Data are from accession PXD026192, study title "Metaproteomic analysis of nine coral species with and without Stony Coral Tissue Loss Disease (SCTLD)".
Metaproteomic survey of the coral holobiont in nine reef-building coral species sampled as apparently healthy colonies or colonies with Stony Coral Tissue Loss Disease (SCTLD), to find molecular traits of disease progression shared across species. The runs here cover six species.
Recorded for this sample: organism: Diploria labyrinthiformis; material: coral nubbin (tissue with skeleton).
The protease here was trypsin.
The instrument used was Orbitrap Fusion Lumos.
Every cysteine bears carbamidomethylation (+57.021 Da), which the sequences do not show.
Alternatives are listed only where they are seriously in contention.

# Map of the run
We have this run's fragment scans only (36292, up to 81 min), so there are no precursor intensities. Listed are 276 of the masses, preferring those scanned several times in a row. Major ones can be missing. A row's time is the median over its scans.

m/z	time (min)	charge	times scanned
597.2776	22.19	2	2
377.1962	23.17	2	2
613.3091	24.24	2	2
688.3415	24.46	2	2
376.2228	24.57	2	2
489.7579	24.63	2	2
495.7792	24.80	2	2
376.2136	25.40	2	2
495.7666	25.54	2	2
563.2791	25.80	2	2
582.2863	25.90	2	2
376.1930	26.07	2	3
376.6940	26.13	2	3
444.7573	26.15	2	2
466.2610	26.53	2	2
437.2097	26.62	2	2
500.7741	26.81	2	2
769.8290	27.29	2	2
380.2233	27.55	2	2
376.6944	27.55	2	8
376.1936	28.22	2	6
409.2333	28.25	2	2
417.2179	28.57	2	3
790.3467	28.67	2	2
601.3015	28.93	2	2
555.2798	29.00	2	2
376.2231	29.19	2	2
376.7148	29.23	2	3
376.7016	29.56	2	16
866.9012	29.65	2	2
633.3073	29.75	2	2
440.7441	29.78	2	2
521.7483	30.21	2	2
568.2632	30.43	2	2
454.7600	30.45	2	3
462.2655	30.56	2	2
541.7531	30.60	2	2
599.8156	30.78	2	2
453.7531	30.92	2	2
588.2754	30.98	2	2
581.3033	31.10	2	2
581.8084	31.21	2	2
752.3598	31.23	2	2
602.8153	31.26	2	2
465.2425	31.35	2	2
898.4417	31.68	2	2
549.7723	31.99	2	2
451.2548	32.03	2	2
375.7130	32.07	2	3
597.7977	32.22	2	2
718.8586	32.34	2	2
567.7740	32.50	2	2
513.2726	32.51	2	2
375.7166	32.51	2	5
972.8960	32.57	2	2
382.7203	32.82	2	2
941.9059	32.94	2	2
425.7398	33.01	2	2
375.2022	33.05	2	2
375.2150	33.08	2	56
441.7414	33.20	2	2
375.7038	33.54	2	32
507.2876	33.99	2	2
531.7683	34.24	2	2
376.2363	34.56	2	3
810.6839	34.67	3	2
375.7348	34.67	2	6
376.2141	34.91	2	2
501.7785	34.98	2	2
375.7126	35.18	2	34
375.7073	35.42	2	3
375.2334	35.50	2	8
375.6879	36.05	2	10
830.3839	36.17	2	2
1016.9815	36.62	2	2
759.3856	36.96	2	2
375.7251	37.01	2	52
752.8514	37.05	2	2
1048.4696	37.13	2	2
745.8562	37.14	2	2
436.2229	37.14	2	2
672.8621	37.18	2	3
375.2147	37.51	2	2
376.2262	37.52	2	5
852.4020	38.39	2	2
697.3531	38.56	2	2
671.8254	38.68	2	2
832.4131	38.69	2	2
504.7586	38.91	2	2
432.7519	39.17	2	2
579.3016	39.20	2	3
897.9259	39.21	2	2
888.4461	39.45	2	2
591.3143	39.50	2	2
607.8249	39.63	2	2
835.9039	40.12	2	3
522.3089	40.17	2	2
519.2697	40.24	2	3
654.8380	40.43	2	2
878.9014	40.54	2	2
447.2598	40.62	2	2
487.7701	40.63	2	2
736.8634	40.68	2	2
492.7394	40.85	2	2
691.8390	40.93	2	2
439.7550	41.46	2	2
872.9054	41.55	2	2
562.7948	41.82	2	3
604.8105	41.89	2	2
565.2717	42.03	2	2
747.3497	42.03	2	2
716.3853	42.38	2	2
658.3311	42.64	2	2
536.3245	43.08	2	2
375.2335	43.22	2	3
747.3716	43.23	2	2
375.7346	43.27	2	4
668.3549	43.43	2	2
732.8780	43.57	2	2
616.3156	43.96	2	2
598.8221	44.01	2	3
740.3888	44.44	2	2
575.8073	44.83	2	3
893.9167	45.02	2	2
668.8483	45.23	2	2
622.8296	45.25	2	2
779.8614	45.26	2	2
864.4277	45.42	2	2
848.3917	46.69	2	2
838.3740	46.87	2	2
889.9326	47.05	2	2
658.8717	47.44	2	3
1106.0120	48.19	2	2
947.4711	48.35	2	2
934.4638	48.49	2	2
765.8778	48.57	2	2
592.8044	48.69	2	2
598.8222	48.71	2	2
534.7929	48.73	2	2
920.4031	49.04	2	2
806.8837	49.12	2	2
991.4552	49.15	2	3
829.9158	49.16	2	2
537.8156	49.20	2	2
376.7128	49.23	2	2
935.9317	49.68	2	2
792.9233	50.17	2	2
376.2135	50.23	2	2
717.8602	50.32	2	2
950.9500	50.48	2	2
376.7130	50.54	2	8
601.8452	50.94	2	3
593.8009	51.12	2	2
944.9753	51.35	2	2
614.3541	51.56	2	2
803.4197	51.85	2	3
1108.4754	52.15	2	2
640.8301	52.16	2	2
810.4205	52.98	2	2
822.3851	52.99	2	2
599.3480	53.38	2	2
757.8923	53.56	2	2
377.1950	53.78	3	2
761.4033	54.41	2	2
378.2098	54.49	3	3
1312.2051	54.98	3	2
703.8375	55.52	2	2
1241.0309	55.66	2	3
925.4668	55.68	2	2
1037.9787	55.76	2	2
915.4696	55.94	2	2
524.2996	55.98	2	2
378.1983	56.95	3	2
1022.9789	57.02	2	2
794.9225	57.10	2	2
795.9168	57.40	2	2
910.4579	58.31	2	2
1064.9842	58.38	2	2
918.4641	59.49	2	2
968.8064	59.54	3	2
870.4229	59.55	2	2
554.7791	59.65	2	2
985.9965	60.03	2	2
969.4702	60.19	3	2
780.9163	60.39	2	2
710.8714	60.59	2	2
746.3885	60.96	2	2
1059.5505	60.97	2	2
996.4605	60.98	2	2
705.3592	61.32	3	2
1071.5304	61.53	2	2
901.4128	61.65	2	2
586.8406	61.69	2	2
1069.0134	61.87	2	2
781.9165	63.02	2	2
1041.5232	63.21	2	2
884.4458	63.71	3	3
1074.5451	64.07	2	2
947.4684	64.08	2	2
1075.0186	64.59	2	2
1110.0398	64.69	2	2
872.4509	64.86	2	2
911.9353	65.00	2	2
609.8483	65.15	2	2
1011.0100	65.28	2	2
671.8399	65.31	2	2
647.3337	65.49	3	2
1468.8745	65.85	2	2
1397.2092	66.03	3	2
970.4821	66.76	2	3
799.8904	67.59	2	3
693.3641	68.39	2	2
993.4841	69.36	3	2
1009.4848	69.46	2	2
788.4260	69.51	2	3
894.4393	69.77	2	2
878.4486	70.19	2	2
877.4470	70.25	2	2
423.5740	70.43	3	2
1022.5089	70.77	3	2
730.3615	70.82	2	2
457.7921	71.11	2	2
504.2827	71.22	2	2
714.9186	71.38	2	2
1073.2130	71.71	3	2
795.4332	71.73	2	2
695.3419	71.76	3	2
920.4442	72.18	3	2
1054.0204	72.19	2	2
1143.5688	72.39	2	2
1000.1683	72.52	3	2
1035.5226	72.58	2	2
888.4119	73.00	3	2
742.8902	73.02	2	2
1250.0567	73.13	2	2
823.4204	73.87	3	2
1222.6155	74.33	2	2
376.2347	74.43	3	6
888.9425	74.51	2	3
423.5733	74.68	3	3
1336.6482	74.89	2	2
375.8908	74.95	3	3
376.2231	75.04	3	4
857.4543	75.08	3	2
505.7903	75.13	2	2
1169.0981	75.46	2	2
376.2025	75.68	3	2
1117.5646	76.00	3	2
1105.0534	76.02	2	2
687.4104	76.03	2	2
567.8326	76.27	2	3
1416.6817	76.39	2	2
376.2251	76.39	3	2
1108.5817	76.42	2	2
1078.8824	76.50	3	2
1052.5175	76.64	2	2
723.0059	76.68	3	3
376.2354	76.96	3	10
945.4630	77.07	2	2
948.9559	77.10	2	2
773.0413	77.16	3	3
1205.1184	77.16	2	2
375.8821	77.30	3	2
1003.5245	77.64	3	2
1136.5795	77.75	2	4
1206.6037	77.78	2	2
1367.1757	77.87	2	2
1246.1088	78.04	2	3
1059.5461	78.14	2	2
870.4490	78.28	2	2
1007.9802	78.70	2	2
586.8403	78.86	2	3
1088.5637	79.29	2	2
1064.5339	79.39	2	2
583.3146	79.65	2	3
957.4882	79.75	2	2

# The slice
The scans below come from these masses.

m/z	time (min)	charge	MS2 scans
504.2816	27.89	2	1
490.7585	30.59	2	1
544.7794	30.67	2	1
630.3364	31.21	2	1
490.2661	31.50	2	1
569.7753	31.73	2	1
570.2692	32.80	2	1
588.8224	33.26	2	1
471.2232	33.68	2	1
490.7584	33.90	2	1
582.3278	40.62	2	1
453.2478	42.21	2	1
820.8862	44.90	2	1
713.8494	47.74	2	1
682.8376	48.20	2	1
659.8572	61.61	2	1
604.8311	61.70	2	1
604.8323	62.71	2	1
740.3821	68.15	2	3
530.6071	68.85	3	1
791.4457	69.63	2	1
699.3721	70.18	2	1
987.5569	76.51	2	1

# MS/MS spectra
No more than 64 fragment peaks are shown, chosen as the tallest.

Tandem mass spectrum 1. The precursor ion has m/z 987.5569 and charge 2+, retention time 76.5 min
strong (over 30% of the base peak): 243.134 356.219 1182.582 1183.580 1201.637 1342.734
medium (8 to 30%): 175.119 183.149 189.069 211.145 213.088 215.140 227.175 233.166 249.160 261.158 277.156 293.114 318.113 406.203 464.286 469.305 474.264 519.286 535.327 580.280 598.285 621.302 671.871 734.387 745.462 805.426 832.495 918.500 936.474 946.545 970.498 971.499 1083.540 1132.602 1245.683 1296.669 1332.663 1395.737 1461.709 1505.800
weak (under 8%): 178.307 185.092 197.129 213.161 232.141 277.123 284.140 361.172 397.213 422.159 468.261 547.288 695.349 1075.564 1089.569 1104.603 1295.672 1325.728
Peak labels: 183.149 -> int. PL-CO | 185.092 -> int. SP | 211.145 -> int. PL | 215.140 -> a2 | 227.175 -> int. LL | 233.166 -> int. FL-CO | 243.134 -> b2 | 249.160 -> int. LY-CO | 261.158 -> int. FL | 277.156 -> int. LY | 356.219 -> b3 | 464.286 -> y4 | 469.305 -> b4 | 519.286 -> int. ELLY | 535.327 -> y5 | 598.285 -> int. PLGENS | 671.871 -> y13 2+ | 745.462 -> y7 | 832.495 -> y8 | 946.545 -> y9 | 1075.564 -> y10 | 1132.602 -> y11 | 1245.683 -> y12 | 1325.728 -> y13-NH3 | 1342.734 -> y13 | 1505.800 -> y14
Proposed peptides:
  LELLYPLGENSPIAGFLK (99%)

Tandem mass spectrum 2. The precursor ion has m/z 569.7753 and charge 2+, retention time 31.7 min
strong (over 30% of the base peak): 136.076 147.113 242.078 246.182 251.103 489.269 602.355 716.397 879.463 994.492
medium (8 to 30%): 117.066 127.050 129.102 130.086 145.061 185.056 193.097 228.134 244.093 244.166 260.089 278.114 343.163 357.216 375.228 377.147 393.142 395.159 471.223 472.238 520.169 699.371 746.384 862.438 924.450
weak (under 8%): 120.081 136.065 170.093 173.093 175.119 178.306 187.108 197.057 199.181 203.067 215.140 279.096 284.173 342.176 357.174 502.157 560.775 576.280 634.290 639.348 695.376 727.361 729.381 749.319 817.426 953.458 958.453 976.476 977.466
Peak labels: 117.066 -> a2 | 127.050 -> b2-H2O | 129.102 -> y1-H2O | 130.086 -> y1-NH3 | 136.076 -> imm. Y | 145.061 -> b2 | 147.113 -> y1 | 185.056 -> int. SD-H2O | 203.067 -> int. SD | 228.134 -> int. NL | 242.078 -> b3-H2O | 244.093 -> int. NE | 246.182 -> y2 | 251.103 -> int. DY-CO | 260.089 -> b3 | 278.114 -> int. YN | 279.096 -> int. DY | 343.163 -> int. NEV | 357.216 -> y3-H2O | 375.228 -> y3 | 393.142 -> int. DYN | 471.223 -> int. NLNE | 472.238 -> y4-NH3 | 489.269 -> y4 | 520.169 -> b5-NH3 | 560.775 -> precursor-H2O 2+ | 602.355 -> y5 | 699.371 -> y6-NH3 | 716.397 -> y6 | 862.438 -> y7-NH3 | 879.463 -> y7 | 976.476 -> y8-H2O | 977.466 -> y8-NH3 | 994.492 -> y8
Proposed peptides:
  GSDYNLNEVK (99%)

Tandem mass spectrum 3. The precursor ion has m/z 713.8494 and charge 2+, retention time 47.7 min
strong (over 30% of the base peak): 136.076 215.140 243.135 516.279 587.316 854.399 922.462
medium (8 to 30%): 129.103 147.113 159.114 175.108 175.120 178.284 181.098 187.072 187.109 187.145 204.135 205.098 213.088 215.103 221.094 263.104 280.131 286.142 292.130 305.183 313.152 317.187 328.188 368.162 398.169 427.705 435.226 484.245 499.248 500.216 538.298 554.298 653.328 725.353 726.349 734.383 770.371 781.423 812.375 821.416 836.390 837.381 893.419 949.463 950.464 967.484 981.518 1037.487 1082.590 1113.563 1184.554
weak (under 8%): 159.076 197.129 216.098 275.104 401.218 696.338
Peak labels: 129.103 -> y1-H2O | 147.113 -> y1 | 159.076 -> int. TG | 187.109 -> y2-NH3 | 204.135 -> y2 | 215.140 -> a2 | 216.098 -> int. NT | 243.135 -> b2 | 263.104 -> int. FD | 305.183 -> y3 | 313.152 -> int. PNT | 401.218 -> y4-H2O | 499.248 -> y5-NH3 | 516.279 -> y5 | 587.316 -> y6 | 734.383 -> y7 | 821.416 -> y8 | 893.419 -> b8-H2O | 922.462 -> y9 | 1037.487 -> y10 | 1184.554 -> y11
Proposed peptides:
  LEFDTSFAPNTGK (99%)

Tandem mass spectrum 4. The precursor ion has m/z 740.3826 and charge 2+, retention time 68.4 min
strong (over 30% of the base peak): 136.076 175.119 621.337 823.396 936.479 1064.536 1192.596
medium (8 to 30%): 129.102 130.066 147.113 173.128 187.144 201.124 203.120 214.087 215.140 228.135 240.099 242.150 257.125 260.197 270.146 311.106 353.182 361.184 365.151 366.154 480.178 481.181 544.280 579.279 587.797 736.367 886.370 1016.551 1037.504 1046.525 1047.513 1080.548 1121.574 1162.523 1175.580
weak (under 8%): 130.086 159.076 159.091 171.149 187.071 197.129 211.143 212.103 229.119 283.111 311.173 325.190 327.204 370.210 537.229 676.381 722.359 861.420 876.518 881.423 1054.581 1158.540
Peak labels: 159.076 -> int. GE-CO | 173.128 -> int. SI-CO | 175.119 -> y1 | 187.071 -> int. GE | 201.124 -> int. SI | 242.150 -> int. IQ | 257.125 -> int. QQ | 270.146 -> b3-H2O | 361.184 -> y3 | 370.210 -> int. IQQ | 587.797 -> y10-H2O 2+ | 621.337 -> y5 | 736.367 -> y6 | 823.396 -> y7 | 936.479 -> y8 | 1046.525 -> y9-H2O | 1047.513 -> y9-NH3 | 1064.536 -> y9 | 1175.580 -> y10-NH3 | 1192.596 -> y10
Proposed peptides:
  SSIQQLSDFLGER (99%)

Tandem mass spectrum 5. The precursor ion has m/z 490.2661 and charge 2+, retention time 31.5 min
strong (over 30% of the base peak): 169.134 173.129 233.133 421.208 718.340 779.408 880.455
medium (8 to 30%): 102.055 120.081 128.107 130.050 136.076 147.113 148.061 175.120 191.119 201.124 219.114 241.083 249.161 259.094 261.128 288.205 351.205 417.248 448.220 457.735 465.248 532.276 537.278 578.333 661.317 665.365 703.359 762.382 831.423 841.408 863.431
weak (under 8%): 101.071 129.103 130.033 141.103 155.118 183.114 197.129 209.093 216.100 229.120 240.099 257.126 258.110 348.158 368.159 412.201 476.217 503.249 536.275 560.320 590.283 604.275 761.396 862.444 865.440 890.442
Peak labels: 120.081 -> imm. F | 129.103 -> y1-H2O | 147.113 -> y1 | 173.129 -> a2 | 183.114 -> b2-H2O | 201.124 -> b2 | 351.205 -> y3 | 448.220 -> y4-NH3 | 465.248 -> y4 | 578.333 -> y5 | 665.365 -> y6 | 761.396 -> y7-H2O | 762.382 -> y7-NH3 | 779.408 -> y7 | 862.444 -> y8-H2O | 863.431 -> y8-NH3 | 880.455 -> y8
Proposed peptides:
  VTNSLNGFK (99%)

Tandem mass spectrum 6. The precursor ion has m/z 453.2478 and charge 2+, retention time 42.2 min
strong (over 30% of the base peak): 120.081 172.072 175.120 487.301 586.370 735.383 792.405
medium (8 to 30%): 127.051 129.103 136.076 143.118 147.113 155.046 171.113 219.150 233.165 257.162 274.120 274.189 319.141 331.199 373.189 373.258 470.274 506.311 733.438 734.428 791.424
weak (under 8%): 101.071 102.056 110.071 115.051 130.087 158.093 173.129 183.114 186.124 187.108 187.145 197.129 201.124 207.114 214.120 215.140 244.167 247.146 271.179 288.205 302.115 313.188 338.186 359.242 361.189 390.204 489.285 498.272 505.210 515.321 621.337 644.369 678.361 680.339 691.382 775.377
Peak labels: 120.081 -> imm. F | 143.118 -> a2 | 158.093 -> y1-NH3 | 171.113 -> b2 | 172.072 -> int. GGG | 175.120 -> y1 | 271.179 -> y2-NH3 | 288.205 -> y2 | 359.242 -> y3 | 489.285 -> y4-NH3 | 506.311 -> y4 | 621.337 -> y5 | 678.361 -> y6 | 735.383 -> y7 | 775.377 -> y8-NH3 | 792.405 -> y8
Proposed peptides:
  LGGGN(deam)FAIR (99%)

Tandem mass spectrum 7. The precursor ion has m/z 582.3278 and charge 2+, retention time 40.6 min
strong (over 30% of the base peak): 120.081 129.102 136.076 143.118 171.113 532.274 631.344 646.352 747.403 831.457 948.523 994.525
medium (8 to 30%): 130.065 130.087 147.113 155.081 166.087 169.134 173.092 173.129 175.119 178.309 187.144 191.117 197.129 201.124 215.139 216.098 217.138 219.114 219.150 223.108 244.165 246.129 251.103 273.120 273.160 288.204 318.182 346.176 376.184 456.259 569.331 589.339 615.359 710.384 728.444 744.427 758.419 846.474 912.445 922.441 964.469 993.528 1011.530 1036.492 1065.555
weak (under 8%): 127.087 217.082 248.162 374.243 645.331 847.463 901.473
Peak labels: 120.081 -> imm. F | 129.102 -> y1-H2O | 130.087 -> y1-NH3 | 143.118 -> a2 | 147.113 -> y1 | 171.113 -> b2 | 216.098 -> int. TGG | 273.120 -> int. TGGG | 318.182 -> b3 | 374.243 -> y4 | 589.339 -> y7 | 646.352 -> y8 | 747.403 -> y9 | 846.474 -> y10 | 993.528 -> y11
Proposed peptides:
  VAFVTGGGTGIGK (99%)

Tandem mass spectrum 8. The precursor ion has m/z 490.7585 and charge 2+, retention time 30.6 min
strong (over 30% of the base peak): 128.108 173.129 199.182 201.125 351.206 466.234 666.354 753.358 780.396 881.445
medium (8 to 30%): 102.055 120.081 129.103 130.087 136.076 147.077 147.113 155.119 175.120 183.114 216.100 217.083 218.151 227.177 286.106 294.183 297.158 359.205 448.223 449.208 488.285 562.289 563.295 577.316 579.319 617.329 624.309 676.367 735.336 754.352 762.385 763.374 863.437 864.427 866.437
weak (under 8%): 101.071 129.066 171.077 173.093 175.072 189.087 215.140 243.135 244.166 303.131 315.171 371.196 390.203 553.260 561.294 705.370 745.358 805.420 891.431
Compared with scan 5, the neutral mass is about 0.98 Da heavier. The peaks in common include that scan's b2, y1 and y3. Moved by the same mass: that scan's y4 to 466.234, y5 to 579.319, y6 to 666.354, y7 to 780.396, y8 to 881.445.
Peak labels: 120.081 -> imm. F | 129.103 -> y1-H2O | 130.087 -> y1-NH3 | 147.113 -> y1 | 173.129 -> a2 | 183.114 -> b2-H2O | 201.125 -> b2 | 216.100 -> int. TN | 294.183 -> y2 | 297.158 -> b3-H2O | 303.131 -> int. TNS | 315.171 -> b3 | 351.206 -> y3 | 448.223 -> y4-H2O | 449.208 -> y4-NH3 | 466.234 -> y4 | 562.289 -> y5-NH3 | 579.319 -> y5 | 666.354 -> y6 | 762.385 -> y7-H2O | 763.374 -> y7-NH3 | 780.396 -> y7 | 863.437 -> y8-H2O | 864.427 -> y8-NH3 | 881.445 -> y8
Proposed peptides:
  VTNSLN(deam)GFK (99%)

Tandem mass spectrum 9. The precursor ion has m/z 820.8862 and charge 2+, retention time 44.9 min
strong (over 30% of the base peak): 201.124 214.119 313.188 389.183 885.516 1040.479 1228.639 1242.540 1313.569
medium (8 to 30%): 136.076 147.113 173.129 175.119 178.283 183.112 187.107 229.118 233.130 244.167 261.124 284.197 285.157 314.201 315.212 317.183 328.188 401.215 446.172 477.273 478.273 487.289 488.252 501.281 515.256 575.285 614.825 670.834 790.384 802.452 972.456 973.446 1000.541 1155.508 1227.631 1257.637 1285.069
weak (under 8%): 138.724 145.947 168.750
Peak labels: 136.076 -> imm. Y | 175.119 -> y1 | 201.124 -> a2 | 229.118 -> b2 | 328.188 -> b3 | 401.215 -> y3 | 515.256 -> y4 | 790.384 -> y6 | 1040.479 -> y8 | 1155.508 -> y9 | 1242.540 -> y10 | 1313.569 -> y11
Proposed peptides:
  LDVASDSYFQNPER (99%)

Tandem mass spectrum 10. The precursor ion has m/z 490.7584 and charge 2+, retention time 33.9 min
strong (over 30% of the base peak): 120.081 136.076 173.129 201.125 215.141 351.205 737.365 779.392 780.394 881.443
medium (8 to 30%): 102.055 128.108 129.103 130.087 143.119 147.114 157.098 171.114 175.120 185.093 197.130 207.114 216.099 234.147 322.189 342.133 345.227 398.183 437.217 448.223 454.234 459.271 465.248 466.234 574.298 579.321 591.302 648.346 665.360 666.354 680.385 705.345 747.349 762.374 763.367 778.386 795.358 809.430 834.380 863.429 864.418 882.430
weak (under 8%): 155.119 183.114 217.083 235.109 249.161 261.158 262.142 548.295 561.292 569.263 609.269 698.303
Same precursor as scan 8, but 3 min later. The peaks in common include scan 8's b2, y1, y3, y4, y5, y6, y7 and y8.
Peak labels: 120.081 -> imm. F | 129.103 -> y1-H2O | 130.087 -> y1-NH3 | 147.114 -> y1 | 173.129 -> a2 | 183.114 -> b2-H2O | 201.125 -> b2 | 216.099 -> int. TN | 351.205 -> y3 | 448.223 -> y4-H2O | 466.234 -> y4 | 579.321 -> y5 | 648.346 -> y6-H2O | 666.354 -> y6 | 763.367 -> y7-NH3 | 780.394 -> y7 | 863.429 -> y8-H2O | 864.418 -> y8-NH3 | 881.443 -> y8
Proposed peptides:
  VTNSLN(deam)GFK (98%)

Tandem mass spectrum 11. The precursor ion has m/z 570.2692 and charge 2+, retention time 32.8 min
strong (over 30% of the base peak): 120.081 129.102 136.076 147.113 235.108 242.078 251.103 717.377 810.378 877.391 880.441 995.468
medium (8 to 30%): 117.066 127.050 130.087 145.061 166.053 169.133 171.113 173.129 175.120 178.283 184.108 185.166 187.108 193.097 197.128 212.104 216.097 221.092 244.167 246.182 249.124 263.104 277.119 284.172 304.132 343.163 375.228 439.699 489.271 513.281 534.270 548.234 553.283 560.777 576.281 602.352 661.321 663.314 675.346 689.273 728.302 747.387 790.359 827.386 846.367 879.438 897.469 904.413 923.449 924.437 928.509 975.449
Relative to scan 2, the neutral mass is about 0.99 Da heavier. Shared peaks include scan 2's b2, y1, y2, y3, y4 and y5. Shifted by that mass: scan 2's y6 to 717.377, y7 to 880.441, y8 to 995.468.
Peak labels: 117.066 -> a2 | 127.050 -> b2-H2O | 129.102 -> y1-H2O | 130.087 -> y1-NH3 | 136.076 -> imm. Y | 145.061 -> b2 | 147.113 -> y1 | 242.078 -> b3-H2O | 246.182 -> y2 | 343.163 -> int. N(deam)LN | 375.228 -> y3 | 489.271 -> y4 | 602.352 -> y5 | 717.377 -> y6 | 880.441 -> y7 | 995.468 -> y8
Proposed peptides:
  GSDYN(deam)LNEVK (99%)

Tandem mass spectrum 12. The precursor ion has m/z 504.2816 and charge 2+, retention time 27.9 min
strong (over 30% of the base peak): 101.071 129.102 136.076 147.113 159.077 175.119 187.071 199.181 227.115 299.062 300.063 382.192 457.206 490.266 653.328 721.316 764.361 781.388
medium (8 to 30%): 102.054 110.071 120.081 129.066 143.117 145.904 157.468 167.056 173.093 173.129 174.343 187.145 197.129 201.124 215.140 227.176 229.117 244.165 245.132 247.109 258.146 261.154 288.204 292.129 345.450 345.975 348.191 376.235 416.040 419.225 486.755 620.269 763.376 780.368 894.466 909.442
Peak labels: 101.071 -> imm. Q | 129.102 -> y1-H2O | 136.076 -> imm. Y | 147.113 -> y1 | 199.181 -> a2 | 227.176 -> b2 | 261.154 -> y2 | 348.191 -> y3 | 382.192 -> y7-H2O 2+ | 419.225 -> y4 | 490.266 -> y5 | 653.328 -> y6 | 763.376 -> y7-H2O | 764.361 -> y7-NH3 | 781.388 -> y7 | 894.466 -> y8
Proposed peptides:
  ILQYAASNK (99%)

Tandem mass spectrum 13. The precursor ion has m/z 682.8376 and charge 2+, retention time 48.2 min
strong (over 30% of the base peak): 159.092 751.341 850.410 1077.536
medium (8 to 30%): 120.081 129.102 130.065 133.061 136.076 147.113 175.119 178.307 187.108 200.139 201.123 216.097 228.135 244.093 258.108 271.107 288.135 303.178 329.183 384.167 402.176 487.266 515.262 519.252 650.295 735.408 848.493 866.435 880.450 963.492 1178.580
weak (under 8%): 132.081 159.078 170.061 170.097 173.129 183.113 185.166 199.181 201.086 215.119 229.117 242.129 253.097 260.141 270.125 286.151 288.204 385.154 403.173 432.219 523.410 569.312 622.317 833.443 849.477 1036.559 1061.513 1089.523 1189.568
Peak labels: 159.092 -> imm. W | 173.129 -> int. VT-CO | 175.119 -> y1 | 183.113 -> int. VT-H2O | 200.139 -> int. NL-CO | 201.123 -> int. VT | 216.097 -> int. TN | 228.135 -> int. NL | 258.108 -> int. EQ | 260.141 -> a2 | 270.125 -> b2-H2O | 286.151 -> y2-NH3 | 288.135 -> b2 | 303.178 -> y2 | 329.183 -> int. TNL | 384.167 -> b3-H2O | 385.154 -> b3-NH3 | 402.176 -> b3 | 432.219 -> y3 | 487.266 -> a4 | 515.262 -> b4 | 519.252 -> y4 | 650.295 -> y5 | 751.341 -> y6 | 850.410 -> y7 | 963.492 -> y8 | 1077.536 -> y9 | 1178.580 -> y10
Proposed peptides:
  WTNLVTMSEQR (99%)

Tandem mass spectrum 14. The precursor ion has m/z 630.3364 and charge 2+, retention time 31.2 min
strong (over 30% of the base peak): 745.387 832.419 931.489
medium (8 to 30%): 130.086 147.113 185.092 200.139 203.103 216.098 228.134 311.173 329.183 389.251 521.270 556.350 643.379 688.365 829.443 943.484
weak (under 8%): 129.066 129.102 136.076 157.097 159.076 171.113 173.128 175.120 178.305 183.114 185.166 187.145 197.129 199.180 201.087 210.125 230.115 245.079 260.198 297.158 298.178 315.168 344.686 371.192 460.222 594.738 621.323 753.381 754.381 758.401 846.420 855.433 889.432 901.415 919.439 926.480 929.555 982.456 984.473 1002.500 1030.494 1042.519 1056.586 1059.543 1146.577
Peak labels: 157.097 -> int. PS-CO | 173.128 -> a2 | 175.120 -> y1 | 183.114 -> b2-H2O | 185.092 -> int. PS | 200.139 -> int. QV-CO | 216.098 -> int. SQ | 228.134 -> int. QV | 297.158 -> int. SQV-H2O | 311.173 -> b3-H2O | 315.168 -> int. SQV | 329.183 -> b3 | 344.686 -> y6 2+ | 389.251 -> y3 | 521.270 -> y10-H2O 2+ | 688.365 -> y6 | 745.387 -> y7 | 832.419 -> y8 | 931.489 -> y9 | 1042.519 -> y10-NH3 | 1059.543 -> y10 | 1146.577 -> y11
Proposed peptides:
  ISQVSGPSDTLR (99%)

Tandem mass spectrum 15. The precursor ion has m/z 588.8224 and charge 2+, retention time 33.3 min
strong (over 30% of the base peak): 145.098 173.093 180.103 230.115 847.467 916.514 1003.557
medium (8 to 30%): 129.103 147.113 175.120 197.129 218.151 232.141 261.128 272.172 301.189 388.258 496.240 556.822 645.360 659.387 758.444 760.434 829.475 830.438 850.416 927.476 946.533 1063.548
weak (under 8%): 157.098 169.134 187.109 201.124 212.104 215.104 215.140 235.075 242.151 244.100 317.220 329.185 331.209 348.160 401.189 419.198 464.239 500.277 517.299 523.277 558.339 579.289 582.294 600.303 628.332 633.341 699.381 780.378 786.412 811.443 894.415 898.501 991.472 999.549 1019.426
Peak labels: 175.120 -> y1 | 197.129 -> b2-CH4SO | 261.128 -> b2 | 348.160 -> b3 | 401.189 -> b4-H2O | 419.198 -> b4 | 556.822 -> precursor-CH4SO 2+ | 628.332 -> y6-NH3 | 645.360 -> b6 | 758.444 -> y7 | 829.475 -> y8 | 898.501 -> y9-H2O | 916.514 -> y9
Proposed peptides:
  M(ox)LSALLSGVNR (90%)

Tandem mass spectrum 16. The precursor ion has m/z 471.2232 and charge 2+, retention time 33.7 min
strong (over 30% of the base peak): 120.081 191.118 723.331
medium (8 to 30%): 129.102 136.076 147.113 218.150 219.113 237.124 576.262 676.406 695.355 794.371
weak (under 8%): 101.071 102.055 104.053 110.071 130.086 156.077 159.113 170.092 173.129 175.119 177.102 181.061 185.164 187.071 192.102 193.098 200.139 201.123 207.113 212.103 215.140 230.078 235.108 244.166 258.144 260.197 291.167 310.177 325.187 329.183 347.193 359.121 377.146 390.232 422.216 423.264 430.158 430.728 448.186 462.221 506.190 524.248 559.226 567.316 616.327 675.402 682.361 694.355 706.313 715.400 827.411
Peak labels: 102.055 -> imm. E | 120.081 -> imm. F | 129.102 -> y1-H2O | 130.086 -> y1-NH3 | 147.113 -> y1 | 191.118 -> a2 | 200.139 -> y2-H2O | 201.123 -> y2-NH3 | 218.150 -> y2 | 219.113 -> b2 | 230.078 -> int. ND | 329.183 -> y3-H2O | 347.193 -> y3 | 359.121 -> int. NDE | 377.146 -> int. FND | 430.158 -> int. NDEA | 448.186 -> int. AFND | 462.221 -> y4 | 506.190 -> int. FNDE | 576.262 -> y5 | 723.331 -> y6 | 794.371 -> y7
Proposed peptides:
  FAFNDEAK (99%)

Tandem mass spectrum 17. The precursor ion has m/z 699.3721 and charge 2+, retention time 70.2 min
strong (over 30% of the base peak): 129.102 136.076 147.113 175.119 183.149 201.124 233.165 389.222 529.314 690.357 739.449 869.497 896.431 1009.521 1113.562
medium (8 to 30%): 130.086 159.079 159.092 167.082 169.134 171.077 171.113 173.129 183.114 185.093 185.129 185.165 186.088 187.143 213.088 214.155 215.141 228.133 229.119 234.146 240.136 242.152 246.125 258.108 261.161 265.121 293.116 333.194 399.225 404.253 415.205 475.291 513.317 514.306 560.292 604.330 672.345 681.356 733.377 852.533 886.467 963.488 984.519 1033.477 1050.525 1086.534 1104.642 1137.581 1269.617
Peak labels: 129.102 -> y1-H2O | 130.086 -> y1-NH3 | 136.076 -> imm. Y | 147.113 -> y1 | 233.165 -> a2 | 234.146 -> y2 | 242.152 -> int. AGI | 258.108 -> int. EAG | 261.161 -> b2 | 389.222 -> b3 | 404.253 -> y4 | 475.291 -> y5 | 560.292 -> y10-H2O 2+ | 604.330 -> y6 | 690.357 -> precursor-H2O 2+ | 733.377 -> y7 | 896.431 -> y8 | 1009.521 -> y9 | 1137.581 -> y10
Proposed peptides:
  FIQLYEEAGISK (99%)

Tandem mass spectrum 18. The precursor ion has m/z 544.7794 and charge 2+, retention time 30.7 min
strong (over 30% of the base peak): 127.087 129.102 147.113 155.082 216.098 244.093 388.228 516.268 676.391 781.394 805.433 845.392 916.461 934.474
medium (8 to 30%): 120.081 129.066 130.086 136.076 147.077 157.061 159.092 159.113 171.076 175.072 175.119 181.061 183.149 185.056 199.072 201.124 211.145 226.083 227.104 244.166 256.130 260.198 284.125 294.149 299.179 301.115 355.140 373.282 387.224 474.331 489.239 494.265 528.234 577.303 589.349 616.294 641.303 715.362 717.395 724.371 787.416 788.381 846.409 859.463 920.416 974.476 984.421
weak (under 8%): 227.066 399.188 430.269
Peak labels: 127.087 -> a2 | 129.102 -> y1-H2O | 130.086 -> y1-NH3 | 147.113 -> y1 | 155.082 -> b2 | 227.104 -> int. PE | 256.130 -> a3 | 260.198 -> y2 | 284.125 -> b3 | 373.282 -> y3 | 474.331 -> y4 | 516.268 -> y9 2+ | 676.391 -> y6 | 787.416 -> y7-H2O | 805.433 -> y7 | 916.461 -> y8-H2O | 934.474 -> y8
Proposed peptides:
  GPEESDTIIK (99%)

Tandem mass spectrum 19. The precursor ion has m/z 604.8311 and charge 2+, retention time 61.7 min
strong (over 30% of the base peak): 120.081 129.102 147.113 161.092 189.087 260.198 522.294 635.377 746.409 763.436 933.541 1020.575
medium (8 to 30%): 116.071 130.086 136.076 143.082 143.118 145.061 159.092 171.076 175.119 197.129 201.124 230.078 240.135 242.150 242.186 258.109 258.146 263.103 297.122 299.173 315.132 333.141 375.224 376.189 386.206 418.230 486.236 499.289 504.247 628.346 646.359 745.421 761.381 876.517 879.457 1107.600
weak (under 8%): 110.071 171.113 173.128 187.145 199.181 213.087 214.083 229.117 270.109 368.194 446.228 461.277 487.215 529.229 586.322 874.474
Peak labels: 120.081 -> imm. F | 129.102 -> y1-H2O | 130.086 -> y1-NH3 | 143.118 -> int. GI-CO | 145.061 -> int. SG | 147.113 -> y1 | 161.092 -> a2 | 171.076 -> b2-H2O | 171.113 -> int. GI | 189.087 -> b2 | 201.124 -> int. DI-CO | 229.117 -> int. DI | 240.135 -> int. SGI-H2O | 242.150 -> int. IQ | 242.186 -> y2-H2O | 258.109 -> b3-H2O | 258.146 -> int. SGI | 260.198 -> y2 | 263.103 -> int. FD | 299.173 -> int. GIQ | 315.132 -> b4-H2O | 333.141 -> b4 | 375.224 -> y3 | 376.189 -> int. LFD | 386.206 -> int. SGIQ | 418.230 -> a5 | 446.228 -> b5 | 504.247 -> int. QLFD | 522.294 -> y4 | 635.377 -> y5 | 745.421 -> y6-H2O | 746.409 -> y6-NH3 | 763.436 -> y6 | 876.517 -> y7 | 933.541 -> y8 | 1020.575 -> y9 | 1107.600 -> y10
Proposed peptides:
  TSSGIQLFDIK (99%)

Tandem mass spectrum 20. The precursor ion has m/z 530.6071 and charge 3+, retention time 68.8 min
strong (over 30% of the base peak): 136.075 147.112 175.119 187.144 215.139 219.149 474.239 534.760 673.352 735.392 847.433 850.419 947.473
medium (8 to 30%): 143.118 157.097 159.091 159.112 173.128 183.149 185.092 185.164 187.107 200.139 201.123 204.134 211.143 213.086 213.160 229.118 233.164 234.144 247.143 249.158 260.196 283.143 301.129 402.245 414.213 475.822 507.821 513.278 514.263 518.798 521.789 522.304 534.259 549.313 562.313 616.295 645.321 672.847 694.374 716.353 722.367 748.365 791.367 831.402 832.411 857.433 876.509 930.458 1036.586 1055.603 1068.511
Peak labels: 136.075 -> imm. Y | 147.112 -> y1 | 219.149 -> a2 | 234.144 -> y2 | 247.143 -> b2 | 414.213 -> int. IYH | 513.278 -> int. VIYH | 534.259 -> y10 2+ | 645.321 -> y6 | 716.353 -> y7 | 930.458 -> y9
Proposed peptides:
  FVIYHVDAPGQESK (98%)

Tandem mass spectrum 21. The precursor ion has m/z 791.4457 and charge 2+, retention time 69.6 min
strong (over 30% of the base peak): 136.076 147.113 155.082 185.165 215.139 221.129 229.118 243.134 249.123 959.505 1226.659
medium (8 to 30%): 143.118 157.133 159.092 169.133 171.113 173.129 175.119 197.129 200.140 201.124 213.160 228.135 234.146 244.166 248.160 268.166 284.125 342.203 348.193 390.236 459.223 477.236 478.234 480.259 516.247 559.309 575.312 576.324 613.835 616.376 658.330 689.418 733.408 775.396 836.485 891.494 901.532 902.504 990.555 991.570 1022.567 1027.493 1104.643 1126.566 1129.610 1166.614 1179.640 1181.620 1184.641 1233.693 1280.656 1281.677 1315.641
Peak labels: 147.113 -> y1 | 215.139 -> a2 | 234.146 -> y2 | 243.134 -> b2 | 268.166 -> int. IPG | 390.236 -> y4 | 480.259 -> y9 2+ | 613.835 -> y12 2+ | 733.408 -> y7 | 959.505 -> y9 | 1129.610 -> y11 | 1226.659 -> y12
Proposed peptides:
  LEIPGLPELTEVGSK (99%)

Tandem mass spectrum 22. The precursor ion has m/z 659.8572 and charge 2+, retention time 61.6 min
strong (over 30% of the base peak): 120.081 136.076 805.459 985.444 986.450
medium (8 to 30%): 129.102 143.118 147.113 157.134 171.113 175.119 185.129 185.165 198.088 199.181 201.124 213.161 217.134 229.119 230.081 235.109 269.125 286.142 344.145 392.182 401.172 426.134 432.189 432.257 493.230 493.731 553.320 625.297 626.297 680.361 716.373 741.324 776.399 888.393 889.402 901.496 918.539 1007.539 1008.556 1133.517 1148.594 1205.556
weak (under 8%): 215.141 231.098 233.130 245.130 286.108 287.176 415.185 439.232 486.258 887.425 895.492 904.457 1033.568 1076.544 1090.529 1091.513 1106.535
Peak labels: 136.076 -> imm. Y | 143.118 -> a2 | 171.113 -> b2 | 175.119 -> y1 | 286.142 -> b3 | 344.145 -> int. DDL | 432.257 -> y4 | 805.459 -> y7 | 918.539 -> y8 | 1033.568 -> y9 | 1148.594 -> y10
Proposed peptides:
  AVDDLPYLGSLR (99%)

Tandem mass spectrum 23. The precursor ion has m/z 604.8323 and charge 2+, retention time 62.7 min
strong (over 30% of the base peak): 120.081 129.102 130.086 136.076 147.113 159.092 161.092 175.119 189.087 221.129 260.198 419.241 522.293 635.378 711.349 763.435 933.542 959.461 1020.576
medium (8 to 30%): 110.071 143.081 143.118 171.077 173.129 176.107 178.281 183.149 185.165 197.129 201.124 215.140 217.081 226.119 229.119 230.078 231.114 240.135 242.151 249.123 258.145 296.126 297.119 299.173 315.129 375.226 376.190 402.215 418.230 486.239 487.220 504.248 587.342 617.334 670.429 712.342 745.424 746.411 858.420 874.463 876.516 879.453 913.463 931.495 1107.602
The same precursor as scan 19. Shared peaks include that scan's y3, y4, y5, y6, y7, y8, y9 and y10.
Peak labels: 120.081 -> imm. F | 129.102 -> y1-H2O | 130.086 -> y1-NH3 | 147.113 -> y1 | 161.092 -> a2 | 171.077 -> b2-H2O | 189.087 -> b2 | 201.124 -> int. DI-CO | 229.119 -> int. DI | 240.135 -> int. SGI-H2O | 242.151 -> int. IQ | 258.145 -> int. SGI | 260.198 -> y2 | 299.173 -> int. GIQ | 315.129 -> b4-H2O | 375.226 -> y3 | 376.190 -> int. LFD | 504.248 -> int. QLFD | 522.293 -> y4 | 635.378 -> y5 | 745.424 -> y6-H2O | 746.411 -> y6-NH3 | 763.435 -> y6 | 876.516 -> y7 | 933.542 -> y8 | 1020.576 -> y9 | 1107.602 -> y10
Proposed peptides:
  TSSGIQLFDIK (99%)

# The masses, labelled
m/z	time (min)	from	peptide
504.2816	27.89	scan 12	ILQYAASNK
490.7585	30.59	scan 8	VTNSLN(deam)GFK
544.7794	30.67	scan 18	GPEESDTIIK
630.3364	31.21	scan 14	ISQVSGPSDTLR
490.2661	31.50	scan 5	VTNSLNGFK
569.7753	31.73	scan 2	GSDYNLNEVK
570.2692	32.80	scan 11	GSDYN(deam)LNEVK
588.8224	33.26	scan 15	M(ox)LSALLSGVNR
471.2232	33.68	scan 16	FAFNDEAK
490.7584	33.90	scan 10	VTNSLN(deam)GFK
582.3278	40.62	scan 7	VAFVTGGGTGIGK
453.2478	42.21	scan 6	LGGGN(deam)FAIR
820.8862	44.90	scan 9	LDVASDSYFQNPER
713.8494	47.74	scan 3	LEFDTSFAPNTGK
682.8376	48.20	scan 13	WTNLVTMSEQR
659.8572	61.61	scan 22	AVDDLPYLGSLR
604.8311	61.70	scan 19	TSSGIQLFDIK
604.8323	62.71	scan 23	TSSGIQLFDIK
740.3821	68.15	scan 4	SSIQQLSDFLGER
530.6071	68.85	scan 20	FVIYHVDAPGQESK
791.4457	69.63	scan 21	LEIPGLPELTEVGSK
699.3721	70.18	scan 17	FIQLYEEAGISK
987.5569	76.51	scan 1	LELLYPLGENSPIAGFLK